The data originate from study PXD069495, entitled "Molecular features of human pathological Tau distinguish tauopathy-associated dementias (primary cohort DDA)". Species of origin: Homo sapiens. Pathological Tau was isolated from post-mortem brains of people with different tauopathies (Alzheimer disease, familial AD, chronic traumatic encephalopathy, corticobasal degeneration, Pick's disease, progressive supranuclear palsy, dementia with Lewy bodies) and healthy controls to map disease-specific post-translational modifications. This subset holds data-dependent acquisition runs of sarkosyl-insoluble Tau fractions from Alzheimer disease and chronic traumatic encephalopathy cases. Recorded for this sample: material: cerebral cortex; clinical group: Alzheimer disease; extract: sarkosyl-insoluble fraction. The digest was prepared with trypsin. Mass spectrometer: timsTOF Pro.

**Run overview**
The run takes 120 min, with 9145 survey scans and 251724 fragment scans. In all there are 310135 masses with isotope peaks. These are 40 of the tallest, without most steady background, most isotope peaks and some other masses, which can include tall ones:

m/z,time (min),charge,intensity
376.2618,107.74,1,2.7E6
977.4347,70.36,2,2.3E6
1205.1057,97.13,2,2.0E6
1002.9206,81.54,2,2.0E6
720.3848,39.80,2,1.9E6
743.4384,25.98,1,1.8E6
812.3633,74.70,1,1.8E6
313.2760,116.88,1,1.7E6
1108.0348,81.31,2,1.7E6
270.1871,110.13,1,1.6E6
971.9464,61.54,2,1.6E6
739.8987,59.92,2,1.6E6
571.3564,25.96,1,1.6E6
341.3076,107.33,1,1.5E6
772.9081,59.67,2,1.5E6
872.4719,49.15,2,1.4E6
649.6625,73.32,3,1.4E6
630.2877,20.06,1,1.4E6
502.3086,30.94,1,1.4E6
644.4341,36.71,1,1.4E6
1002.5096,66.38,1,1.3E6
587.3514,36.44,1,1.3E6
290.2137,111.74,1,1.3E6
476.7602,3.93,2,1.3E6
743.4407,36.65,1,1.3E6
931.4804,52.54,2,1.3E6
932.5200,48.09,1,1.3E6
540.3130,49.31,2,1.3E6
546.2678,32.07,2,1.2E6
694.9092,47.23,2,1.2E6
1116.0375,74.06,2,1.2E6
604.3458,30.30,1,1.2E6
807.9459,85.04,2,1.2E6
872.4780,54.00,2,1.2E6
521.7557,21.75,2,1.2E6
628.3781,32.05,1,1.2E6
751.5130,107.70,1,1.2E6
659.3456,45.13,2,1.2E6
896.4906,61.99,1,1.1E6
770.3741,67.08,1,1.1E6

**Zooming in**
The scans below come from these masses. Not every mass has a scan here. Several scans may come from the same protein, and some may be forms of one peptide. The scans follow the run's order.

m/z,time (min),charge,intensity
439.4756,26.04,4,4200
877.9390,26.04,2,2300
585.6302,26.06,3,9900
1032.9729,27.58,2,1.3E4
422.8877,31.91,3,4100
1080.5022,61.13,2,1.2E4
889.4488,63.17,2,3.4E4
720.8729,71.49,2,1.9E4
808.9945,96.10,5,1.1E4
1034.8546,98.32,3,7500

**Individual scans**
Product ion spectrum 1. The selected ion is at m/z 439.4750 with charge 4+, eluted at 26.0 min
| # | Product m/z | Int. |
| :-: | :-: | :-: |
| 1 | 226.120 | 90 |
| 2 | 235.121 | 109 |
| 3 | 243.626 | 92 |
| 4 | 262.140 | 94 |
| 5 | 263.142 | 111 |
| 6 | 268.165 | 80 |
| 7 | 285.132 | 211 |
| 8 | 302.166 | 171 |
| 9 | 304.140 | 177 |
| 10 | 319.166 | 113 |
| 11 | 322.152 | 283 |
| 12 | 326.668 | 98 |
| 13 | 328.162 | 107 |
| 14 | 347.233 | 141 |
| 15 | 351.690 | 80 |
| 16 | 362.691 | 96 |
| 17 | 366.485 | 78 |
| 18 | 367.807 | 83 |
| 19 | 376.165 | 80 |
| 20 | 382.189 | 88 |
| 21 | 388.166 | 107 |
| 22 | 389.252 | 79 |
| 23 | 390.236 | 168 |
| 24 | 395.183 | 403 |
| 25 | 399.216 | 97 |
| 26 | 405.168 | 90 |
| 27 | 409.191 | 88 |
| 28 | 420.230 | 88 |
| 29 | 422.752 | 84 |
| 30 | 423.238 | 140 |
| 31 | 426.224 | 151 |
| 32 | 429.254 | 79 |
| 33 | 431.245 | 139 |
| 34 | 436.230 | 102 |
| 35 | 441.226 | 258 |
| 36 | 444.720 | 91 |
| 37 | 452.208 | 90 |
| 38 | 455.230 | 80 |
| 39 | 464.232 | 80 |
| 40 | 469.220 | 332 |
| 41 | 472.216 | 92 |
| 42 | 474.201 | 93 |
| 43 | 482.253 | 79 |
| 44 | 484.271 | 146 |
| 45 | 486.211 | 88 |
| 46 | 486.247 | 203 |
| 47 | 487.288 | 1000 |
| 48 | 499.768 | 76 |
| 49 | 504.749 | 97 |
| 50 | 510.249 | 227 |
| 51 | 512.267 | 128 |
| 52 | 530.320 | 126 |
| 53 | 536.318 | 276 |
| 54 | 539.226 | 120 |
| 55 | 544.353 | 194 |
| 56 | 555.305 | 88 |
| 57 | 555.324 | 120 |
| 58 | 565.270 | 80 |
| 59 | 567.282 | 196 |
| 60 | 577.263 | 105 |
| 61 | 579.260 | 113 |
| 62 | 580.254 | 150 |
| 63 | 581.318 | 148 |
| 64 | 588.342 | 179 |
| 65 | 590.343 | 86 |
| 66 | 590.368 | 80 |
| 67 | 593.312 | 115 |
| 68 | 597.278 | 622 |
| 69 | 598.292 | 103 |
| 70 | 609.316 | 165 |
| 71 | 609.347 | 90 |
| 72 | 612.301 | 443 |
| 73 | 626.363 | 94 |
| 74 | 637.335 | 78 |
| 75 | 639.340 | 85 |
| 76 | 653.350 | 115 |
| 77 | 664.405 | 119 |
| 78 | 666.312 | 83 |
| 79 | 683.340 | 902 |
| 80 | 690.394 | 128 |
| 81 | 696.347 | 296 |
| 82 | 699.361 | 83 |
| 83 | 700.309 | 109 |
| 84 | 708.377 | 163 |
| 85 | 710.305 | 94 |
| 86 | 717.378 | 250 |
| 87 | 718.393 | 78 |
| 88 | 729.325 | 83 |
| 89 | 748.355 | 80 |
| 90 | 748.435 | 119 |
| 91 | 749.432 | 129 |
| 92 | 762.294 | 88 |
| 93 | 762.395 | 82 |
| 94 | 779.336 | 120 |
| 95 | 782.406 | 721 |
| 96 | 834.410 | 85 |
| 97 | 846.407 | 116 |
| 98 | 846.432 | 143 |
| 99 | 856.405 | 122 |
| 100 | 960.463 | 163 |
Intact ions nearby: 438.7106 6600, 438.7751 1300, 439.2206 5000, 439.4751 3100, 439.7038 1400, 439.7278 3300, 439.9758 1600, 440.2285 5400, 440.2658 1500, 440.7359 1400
Match: SPHFQVVNEETPKDK
Estimated probability: 99%
Other candidates: none
From: Rab GTPase-activating protein 1 (RABGAP1, Q9Y3P9)
Assignments:
y2: 262.14
b3-H2O: 304.14
b3: 322.15
int(PHF): 382.19
y3: 390.24
a4: 441.23
b8++: 455.23
b4: 469.22
y4: 487.29
int(PHFQ): 510.25
b5-NH3: 580.25
y5: 588.34
b5: 597.28
int(PHFQV): 609.32
b6: 696.35
y6-H2O: 699.36
y6: 717.38
y8: 960.46

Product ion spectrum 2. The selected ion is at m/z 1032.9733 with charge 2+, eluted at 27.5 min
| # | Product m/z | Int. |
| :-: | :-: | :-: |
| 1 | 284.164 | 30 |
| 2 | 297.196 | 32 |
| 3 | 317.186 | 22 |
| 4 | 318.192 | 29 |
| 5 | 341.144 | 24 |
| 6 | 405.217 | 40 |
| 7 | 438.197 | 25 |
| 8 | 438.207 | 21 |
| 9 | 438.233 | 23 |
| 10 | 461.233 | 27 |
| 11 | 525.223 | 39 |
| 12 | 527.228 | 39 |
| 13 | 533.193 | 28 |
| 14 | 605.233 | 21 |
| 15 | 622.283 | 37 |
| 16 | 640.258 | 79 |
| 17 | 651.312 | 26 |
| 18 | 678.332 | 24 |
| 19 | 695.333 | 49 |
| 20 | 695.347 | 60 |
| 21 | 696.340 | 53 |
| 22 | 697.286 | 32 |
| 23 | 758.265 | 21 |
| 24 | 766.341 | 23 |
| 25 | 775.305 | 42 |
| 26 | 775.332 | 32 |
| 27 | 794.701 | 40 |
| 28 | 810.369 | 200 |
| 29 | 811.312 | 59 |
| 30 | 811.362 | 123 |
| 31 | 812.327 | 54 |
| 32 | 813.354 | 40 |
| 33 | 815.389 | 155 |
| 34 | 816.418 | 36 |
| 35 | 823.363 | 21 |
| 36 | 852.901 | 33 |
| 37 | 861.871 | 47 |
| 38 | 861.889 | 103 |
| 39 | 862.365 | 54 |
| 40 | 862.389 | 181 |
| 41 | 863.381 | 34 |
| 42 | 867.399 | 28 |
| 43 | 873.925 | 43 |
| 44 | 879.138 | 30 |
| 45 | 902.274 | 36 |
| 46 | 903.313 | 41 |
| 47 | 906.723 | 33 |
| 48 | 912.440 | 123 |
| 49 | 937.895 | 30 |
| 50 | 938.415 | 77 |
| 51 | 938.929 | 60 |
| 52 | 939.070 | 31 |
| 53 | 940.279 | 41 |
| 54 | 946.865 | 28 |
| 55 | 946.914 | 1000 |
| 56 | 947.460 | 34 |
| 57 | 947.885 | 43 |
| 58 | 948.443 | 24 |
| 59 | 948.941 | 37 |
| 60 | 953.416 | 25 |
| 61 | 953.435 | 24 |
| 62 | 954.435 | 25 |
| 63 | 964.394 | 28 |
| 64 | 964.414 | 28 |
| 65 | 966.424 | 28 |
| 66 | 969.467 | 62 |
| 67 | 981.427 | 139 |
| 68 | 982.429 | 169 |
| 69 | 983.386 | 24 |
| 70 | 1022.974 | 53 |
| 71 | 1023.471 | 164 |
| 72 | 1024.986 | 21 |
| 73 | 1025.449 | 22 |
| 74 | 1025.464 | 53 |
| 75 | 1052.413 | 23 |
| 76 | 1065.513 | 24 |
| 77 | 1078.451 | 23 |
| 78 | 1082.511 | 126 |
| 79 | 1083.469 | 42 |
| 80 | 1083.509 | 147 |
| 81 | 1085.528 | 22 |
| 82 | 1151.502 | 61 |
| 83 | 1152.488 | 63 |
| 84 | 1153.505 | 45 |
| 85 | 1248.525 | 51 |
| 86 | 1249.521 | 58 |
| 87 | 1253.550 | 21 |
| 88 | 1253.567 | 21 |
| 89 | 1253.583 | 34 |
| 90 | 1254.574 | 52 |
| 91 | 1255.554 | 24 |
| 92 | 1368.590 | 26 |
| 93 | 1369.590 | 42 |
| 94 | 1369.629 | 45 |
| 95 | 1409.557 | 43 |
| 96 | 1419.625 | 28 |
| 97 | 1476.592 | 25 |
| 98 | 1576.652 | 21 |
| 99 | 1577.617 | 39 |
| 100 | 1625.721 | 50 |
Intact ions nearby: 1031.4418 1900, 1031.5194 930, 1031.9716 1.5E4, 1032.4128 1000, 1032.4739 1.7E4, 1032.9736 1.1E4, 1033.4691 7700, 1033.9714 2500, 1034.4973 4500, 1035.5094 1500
Match: no reliable match

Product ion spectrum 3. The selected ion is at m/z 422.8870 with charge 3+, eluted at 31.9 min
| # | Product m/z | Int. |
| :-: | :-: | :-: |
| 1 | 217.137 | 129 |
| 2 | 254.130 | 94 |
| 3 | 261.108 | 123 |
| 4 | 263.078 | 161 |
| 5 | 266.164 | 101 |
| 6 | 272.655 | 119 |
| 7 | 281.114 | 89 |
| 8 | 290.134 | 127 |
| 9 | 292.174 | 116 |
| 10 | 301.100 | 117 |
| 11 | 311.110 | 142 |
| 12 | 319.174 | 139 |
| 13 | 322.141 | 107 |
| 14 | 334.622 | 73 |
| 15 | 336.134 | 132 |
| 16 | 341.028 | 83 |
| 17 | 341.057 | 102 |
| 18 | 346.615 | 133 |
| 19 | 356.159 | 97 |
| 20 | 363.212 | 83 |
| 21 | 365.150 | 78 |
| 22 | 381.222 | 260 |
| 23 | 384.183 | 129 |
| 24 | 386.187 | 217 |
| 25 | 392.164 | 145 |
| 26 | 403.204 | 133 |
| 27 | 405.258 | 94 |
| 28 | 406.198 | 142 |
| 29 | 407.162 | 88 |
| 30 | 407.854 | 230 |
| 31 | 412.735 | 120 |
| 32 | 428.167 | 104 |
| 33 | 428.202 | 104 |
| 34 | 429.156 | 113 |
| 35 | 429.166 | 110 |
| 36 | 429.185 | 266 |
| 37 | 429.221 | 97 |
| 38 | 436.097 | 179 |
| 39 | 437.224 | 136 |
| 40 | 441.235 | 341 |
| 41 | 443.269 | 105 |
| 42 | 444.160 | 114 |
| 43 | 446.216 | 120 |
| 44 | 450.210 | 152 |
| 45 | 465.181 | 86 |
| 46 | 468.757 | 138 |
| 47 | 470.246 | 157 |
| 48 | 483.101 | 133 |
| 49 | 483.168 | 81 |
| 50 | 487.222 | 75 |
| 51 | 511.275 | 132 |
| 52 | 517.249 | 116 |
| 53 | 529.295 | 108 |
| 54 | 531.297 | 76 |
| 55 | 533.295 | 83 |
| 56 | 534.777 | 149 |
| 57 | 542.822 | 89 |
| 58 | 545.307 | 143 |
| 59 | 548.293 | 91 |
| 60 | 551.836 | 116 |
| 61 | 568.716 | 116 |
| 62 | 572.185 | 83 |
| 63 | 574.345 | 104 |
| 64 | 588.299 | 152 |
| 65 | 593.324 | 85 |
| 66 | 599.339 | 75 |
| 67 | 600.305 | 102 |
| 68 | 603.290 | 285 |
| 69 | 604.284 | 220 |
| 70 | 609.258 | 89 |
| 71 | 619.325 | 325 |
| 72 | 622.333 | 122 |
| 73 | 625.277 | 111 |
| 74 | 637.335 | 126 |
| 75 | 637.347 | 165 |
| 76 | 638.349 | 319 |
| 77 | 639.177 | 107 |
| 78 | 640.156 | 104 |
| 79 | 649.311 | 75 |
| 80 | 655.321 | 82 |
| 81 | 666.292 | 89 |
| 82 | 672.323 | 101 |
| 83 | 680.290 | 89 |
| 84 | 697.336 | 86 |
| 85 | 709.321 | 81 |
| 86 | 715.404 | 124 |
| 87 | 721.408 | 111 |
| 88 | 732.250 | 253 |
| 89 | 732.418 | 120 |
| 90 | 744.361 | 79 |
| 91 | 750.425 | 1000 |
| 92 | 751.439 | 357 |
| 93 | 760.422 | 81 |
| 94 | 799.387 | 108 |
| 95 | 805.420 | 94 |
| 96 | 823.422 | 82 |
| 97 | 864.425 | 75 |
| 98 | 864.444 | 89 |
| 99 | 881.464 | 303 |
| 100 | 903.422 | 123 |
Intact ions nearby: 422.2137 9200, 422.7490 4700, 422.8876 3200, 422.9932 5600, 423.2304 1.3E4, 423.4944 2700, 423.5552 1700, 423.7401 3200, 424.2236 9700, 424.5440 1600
Match: AQWMIQQPHK
Estimated probability: 40%
Other candidates: none
From: Adenosine kinase (ADK, P55263), if the peptide is right
Assignments:
y5++: 319.17
y3-H2O: 363.21
y3: 381.22
b3: 386.19
y7++: 441.24
y5: 637.35
y6: 750.43
y7-NH3: 864.44
y7: 881.46

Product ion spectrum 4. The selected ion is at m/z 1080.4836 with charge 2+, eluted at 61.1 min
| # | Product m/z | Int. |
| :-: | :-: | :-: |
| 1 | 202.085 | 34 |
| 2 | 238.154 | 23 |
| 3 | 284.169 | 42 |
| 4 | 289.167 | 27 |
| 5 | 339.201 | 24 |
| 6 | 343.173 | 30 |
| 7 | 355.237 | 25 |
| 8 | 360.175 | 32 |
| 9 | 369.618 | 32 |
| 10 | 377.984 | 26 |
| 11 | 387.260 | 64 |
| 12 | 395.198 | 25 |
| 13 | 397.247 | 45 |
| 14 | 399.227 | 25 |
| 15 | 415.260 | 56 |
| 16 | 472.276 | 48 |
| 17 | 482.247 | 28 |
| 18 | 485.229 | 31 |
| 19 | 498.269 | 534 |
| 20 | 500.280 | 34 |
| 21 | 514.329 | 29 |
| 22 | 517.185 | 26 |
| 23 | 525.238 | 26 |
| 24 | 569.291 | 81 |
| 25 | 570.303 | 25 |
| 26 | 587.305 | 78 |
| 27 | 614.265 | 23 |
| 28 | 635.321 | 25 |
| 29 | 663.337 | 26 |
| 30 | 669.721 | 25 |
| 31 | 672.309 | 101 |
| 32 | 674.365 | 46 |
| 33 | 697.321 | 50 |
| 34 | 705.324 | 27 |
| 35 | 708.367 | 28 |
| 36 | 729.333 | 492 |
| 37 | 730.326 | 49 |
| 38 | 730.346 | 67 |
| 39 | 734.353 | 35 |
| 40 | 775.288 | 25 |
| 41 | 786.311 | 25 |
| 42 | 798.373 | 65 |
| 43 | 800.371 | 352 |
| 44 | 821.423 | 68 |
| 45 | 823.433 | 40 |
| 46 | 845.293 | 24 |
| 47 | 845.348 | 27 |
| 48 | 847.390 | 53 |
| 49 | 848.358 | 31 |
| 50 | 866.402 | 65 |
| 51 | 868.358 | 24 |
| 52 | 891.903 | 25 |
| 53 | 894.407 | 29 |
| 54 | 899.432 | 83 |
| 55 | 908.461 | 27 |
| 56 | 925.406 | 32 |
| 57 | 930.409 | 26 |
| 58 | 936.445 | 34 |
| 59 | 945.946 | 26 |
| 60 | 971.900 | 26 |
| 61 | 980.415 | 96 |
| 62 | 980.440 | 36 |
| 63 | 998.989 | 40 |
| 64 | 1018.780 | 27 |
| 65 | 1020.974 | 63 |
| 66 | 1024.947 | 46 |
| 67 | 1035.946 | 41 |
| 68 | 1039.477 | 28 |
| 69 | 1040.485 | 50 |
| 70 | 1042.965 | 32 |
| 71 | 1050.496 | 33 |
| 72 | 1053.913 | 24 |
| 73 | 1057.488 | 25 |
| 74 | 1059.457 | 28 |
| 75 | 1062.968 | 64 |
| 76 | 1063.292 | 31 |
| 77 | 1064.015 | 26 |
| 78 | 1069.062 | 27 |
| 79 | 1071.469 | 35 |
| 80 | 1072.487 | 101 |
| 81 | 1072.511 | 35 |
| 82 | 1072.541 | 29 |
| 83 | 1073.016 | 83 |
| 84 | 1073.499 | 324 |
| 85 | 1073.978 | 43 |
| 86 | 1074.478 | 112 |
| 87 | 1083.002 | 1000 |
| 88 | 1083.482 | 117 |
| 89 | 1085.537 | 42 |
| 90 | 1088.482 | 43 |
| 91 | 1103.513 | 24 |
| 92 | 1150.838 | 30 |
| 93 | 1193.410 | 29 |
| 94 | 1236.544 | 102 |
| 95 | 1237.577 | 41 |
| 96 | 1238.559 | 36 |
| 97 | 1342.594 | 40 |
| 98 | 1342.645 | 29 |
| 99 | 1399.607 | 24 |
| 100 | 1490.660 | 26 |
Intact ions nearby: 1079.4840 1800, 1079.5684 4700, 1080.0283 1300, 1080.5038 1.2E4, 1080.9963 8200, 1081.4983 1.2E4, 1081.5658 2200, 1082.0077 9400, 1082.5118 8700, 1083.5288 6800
Match: ISTLGDC(+71.04)YYC(+71.04)VAGC(+71.04)PEPR
Estimated probability: 99%
Other candidates: none
From: Adenylate cyclase type 9 (ADCY9, O60503)
Assignments:
a4: 387.26
b4-H2O: 397.25
b4: 415.26
b5: 472.28
y4: 498.27
b6-H2O: 569.29
b6: 587.31
y5: 672.31
y6: 729.33
y7: 800.37
y8: 899.43
y16-NH3++: 971.90
y16++: 980.42
parent-H2O++: 1071.47
y9: 1073.50
y10: 1236.54
b11-H2O: 1342.59
y11: 1399.61

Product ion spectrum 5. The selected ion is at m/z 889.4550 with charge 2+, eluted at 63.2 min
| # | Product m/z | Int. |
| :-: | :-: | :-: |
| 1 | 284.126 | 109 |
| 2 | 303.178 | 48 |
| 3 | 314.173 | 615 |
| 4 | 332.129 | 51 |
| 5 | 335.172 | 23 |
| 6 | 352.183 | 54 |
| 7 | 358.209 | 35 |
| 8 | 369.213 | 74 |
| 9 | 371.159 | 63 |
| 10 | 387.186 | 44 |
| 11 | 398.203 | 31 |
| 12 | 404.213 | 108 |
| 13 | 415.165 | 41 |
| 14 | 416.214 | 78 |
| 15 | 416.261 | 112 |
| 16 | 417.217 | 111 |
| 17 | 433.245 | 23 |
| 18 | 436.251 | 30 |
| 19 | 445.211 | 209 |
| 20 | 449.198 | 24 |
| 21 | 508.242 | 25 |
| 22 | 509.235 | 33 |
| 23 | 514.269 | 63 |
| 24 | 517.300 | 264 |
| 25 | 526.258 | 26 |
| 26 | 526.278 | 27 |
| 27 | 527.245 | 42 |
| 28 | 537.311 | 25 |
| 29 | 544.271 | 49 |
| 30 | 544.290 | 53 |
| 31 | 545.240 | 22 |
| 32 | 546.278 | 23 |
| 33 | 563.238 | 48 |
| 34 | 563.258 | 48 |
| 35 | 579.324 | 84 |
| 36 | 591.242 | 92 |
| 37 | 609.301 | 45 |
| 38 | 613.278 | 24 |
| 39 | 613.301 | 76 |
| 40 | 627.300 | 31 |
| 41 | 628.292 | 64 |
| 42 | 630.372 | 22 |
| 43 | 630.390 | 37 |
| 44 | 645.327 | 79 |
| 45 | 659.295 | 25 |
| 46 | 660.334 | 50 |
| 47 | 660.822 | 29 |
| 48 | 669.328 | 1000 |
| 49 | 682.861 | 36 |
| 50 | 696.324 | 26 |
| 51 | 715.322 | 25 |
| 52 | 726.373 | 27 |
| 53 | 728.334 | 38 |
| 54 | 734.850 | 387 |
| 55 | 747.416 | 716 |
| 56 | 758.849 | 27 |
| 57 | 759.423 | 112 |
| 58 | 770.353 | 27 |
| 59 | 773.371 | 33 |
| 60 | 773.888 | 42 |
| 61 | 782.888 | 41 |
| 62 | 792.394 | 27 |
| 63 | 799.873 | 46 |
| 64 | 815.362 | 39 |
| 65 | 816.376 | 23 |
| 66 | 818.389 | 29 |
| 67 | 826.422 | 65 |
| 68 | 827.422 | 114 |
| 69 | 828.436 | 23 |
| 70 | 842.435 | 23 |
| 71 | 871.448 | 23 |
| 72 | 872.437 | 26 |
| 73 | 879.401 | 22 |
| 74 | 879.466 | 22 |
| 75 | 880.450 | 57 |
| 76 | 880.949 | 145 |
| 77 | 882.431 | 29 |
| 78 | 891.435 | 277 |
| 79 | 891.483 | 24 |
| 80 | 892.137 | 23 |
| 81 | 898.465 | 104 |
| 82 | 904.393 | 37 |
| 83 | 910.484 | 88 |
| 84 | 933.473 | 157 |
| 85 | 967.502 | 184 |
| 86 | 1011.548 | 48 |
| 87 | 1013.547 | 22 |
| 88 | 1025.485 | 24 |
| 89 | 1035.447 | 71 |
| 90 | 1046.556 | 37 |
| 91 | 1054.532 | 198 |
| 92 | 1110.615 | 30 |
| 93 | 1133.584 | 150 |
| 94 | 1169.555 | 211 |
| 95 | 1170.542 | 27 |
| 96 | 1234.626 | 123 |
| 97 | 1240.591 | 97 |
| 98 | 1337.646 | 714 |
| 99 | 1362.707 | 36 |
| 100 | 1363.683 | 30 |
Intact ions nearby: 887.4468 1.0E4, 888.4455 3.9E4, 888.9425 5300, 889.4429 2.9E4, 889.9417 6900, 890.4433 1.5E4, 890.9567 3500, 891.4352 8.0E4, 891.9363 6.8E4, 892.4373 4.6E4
Match: LTNSQTSLC(+71.04)EILQEK
Estimated probability: 99%
Other candidates: none
From: Adenylate cyclase type 9 (ADCY9, O60503)
Assignments:
y3-NH3: 387.19
b4-H2O: 398.20
y3: 404.21
b4: 416.21
y4: 517.30
b5-H2O: 526.26
b5-NH3: 527.25
b5: 544.27
y10-NH3++: 609.30
b6-H2O: 627.30
b6-NH3: 628.29
y5: 630.39
b6: 645.33
b7-NH3: 715.32
y6: 759.42
y13-H2O++: 773.37
y13-NH3++: 773.89
b8-H2O: 827.42
parent-H2O++: 880.45
parent-NH3++: 880.95
y7: 933.47
y8: 1046.56
y9: 1133.58
y10: 1234.63
y11: 1362.71

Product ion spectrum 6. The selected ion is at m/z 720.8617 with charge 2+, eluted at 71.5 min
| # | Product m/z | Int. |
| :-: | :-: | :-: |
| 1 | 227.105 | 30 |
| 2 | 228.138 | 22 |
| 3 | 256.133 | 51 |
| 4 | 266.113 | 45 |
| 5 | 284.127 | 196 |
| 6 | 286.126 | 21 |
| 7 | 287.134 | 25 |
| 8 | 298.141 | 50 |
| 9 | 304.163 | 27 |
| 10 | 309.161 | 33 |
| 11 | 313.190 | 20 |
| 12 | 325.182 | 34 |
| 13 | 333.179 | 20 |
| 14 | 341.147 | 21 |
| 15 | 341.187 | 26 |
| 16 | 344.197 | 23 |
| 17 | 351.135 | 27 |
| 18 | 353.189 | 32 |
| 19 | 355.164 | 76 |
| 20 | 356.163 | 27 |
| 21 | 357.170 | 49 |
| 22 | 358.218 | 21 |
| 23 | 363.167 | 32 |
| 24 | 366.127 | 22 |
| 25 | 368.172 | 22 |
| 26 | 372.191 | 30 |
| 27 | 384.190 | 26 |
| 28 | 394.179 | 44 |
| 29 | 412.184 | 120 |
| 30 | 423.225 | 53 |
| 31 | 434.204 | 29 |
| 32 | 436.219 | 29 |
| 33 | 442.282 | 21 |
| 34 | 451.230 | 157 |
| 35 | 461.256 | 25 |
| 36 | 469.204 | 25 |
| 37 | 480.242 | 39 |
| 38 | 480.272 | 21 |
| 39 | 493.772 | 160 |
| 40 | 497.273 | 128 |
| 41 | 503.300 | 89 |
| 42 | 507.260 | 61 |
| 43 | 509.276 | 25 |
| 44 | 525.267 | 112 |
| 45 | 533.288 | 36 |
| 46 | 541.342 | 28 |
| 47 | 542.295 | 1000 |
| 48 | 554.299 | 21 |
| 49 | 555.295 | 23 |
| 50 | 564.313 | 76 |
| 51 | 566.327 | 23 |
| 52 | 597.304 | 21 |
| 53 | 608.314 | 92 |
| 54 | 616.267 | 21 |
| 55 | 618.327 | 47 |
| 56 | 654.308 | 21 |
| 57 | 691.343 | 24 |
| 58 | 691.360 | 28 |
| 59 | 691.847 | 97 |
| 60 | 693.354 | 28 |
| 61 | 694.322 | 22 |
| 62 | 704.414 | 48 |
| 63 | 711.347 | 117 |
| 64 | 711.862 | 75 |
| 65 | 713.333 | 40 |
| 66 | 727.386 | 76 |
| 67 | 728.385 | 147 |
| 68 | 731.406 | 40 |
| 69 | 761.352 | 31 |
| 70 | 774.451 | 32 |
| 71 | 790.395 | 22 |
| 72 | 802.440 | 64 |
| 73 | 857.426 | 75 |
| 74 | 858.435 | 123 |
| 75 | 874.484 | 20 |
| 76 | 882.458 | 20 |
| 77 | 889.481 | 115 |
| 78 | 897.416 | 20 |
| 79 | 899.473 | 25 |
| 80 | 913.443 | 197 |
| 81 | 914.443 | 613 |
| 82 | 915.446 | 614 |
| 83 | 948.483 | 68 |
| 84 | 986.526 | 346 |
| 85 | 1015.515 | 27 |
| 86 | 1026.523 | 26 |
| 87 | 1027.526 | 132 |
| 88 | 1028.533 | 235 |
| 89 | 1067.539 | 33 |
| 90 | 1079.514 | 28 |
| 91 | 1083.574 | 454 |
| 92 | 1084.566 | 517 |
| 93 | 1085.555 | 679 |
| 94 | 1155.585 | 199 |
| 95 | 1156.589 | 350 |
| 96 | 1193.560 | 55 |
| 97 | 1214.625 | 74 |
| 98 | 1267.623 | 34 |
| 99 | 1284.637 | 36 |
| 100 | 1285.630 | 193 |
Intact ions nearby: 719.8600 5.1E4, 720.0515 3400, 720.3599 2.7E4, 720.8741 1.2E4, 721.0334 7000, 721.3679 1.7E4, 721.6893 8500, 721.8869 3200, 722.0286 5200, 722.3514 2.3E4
Match: EPGAGGRNTARAQR
Estimated probability: 90%
Other candidates: none
From: S-adenosylmethionine sensor upstream of mTORC1 (SAMTOR, Q1RMZ1)
Assignments:
b2: 227.11
a3: 256.13
b3-H2O: 266.11
b3: 284.13
b4: 355.16
a5: 384.19
b5-H2O: 394.18
b5: 412.18
b6: 469.20
b11-H2O++: 525.27
parent-H2O++: 711.86
b11: 1067.54
y12: 1214.63

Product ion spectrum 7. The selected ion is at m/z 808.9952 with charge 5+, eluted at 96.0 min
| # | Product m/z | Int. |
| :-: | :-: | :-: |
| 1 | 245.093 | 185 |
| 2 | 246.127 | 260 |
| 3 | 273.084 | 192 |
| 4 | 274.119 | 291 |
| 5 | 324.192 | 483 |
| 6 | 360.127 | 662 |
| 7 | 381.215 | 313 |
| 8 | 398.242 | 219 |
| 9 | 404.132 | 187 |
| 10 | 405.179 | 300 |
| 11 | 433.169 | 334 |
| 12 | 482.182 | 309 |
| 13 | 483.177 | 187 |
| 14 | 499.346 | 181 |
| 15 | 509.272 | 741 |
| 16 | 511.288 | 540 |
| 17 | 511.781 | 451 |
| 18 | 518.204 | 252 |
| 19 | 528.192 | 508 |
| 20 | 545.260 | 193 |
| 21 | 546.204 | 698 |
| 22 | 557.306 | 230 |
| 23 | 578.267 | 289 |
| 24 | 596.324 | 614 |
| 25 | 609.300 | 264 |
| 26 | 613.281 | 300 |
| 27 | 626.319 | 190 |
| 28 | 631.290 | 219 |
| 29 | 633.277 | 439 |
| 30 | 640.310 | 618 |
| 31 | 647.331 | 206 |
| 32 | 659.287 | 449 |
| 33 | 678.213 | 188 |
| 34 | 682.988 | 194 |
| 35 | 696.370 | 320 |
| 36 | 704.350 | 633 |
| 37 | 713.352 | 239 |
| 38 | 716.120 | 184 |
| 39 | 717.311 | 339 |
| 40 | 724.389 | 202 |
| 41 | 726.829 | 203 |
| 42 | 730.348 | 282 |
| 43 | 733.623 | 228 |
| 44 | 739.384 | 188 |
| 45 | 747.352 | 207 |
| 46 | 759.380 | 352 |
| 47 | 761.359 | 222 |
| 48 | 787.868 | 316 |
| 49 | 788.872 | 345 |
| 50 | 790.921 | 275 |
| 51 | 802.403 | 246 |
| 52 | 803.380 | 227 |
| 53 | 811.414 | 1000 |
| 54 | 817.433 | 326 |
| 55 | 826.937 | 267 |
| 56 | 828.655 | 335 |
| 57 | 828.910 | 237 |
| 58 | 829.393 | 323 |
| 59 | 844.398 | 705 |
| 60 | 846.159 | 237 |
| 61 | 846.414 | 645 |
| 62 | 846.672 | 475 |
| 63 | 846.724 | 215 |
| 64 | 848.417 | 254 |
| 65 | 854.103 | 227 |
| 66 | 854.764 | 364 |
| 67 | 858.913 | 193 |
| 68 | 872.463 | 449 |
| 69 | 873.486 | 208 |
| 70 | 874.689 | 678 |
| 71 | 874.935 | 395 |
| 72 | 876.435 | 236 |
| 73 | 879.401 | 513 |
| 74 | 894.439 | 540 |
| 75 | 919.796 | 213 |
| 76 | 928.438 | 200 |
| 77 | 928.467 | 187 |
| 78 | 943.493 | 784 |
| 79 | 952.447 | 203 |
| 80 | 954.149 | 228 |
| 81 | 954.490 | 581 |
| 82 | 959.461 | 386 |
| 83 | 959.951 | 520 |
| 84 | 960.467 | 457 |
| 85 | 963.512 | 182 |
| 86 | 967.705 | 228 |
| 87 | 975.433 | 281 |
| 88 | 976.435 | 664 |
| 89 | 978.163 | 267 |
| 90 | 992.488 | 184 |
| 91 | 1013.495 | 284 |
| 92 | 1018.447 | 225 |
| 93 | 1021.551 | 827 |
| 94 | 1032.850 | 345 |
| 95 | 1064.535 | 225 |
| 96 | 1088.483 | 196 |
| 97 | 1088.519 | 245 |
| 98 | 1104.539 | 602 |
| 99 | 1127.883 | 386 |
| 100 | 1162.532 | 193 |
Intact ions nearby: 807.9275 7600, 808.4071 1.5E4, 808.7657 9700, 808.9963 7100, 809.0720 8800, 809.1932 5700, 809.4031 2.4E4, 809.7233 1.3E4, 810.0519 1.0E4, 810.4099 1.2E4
Match: none found

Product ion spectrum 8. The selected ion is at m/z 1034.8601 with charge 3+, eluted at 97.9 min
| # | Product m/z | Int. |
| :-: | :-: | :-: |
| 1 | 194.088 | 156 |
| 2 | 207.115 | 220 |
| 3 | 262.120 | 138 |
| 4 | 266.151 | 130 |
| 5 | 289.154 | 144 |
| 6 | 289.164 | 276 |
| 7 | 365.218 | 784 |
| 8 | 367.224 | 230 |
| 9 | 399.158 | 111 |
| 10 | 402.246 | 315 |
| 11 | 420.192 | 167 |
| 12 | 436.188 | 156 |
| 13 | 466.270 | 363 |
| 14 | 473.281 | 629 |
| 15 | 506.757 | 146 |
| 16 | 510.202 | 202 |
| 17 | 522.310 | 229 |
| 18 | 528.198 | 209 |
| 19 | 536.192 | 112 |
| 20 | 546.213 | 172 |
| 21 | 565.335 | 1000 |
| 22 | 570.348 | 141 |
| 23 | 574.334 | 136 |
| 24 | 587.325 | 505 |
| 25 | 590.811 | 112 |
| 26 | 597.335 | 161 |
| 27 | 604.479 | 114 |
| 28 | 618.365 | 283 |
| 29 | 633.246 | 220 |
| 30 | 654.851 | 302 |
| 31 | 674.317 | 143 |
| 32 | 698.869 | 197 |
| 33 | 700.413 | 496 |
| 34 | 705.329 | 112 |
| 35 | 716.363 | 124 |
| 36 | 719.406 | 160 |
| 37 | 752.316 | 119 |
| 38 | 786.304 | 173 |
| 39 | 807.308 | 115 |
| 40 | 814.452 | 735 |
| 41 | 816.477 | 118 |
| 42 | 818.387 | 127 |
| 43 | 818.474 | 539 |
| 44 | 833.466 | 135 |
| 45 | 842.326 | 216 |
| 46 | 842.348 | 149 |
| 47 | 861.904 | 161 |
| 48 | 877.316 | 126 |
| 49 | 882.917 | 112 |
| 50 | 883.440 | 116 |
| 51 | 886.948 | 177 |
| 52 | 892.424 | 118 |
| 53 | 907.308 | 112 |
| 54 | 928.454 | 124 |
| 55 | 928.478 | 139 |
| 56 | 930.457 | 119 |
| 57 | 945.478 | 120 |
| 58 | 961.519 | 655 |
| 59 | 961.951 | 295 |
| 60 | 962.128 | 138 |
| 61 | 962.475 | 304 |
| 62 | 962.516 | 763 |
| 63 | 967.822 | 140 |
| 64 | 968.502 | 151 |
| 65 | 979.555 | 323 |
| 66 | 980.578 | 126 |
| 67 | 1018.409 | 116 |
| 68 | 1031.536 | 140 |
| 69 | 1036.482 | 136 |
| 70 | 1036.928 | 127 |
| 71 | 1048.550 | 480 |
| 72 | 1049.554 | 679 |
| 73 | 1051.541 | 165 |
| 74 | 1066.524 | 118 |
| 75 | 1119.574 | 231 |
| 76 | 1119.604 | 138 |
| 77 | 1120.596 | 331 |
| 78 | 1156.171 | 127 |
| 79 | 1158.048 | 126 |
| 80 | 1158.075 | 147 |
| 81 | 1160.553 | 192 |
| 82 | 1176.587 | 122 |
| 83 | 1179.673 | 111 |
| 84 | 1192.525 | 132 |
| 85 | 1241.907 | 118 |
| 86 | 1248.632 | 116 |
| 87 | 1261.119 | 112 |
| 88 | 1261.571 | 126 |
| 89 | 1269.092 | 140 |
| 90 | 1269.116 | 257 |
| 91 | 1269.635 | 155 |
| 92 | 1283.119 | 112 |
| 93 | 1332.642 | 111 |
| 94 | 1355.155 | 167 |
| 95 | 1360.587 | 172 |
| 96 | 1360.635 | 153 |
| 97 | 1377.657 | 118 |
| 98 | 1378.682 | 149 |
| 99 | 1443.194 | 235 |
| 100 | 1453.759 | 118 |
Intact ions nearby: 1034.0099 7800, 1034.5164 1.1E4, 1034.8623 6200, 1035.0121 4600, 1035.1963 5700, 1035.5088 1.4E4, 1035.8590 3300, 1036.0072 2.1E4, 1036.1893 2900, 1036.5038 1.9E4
Match: no confident match
Seems to contain ions of: TVPPAVPGVTFLSGGQSEEEASFNLNAINR, charge 3, m/z 1034.53; its peaks: y2 289.16, y3 402.25, b5 466.27, y4 473.28, b6 565.34, y5 587.33, y6 700.41, b8 719.41, y7 814.45, b9 818.47, y8 961.52, y9 1048.55, b12 1179.67, y11 1248.63

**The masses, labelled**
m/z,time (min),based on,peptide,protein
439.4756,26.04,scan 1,SPHFQVVNEETPKDK,RABGAP1
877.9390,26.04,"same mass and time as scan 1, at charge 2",SPHFQVVNEETPKDK,RABGAP1
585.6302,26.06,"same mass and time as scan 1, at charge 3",SPHFQVVNEETPKDK,RABGAP1
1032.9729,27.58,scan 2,not assigned,-
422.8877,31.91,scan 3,AQWMIQQPHK (only a guess),"ADK, if the peptide is right"
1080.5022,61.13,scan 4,ISTLGDC(+71.04)YYC(+71.04)VAGC(+71.04)PEPR,ADCY9
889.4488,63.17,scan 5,LTNSQTSLC(+71.04)EILQEK,ADCY9
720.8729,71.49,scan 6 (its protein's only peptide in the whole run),EPGAGGRNTARAQR,SAMTOR (rests on one peptide)
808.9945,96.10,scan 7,not assigned,-
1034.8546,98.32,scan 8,not assigned,-

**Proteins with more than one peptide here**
- Scans 4 and 5: 2 peptides of Adenylate cyclase type 9 (ADCY9, O60503). These scans cover residues 438-455 and 685-699 of its 1353 residues.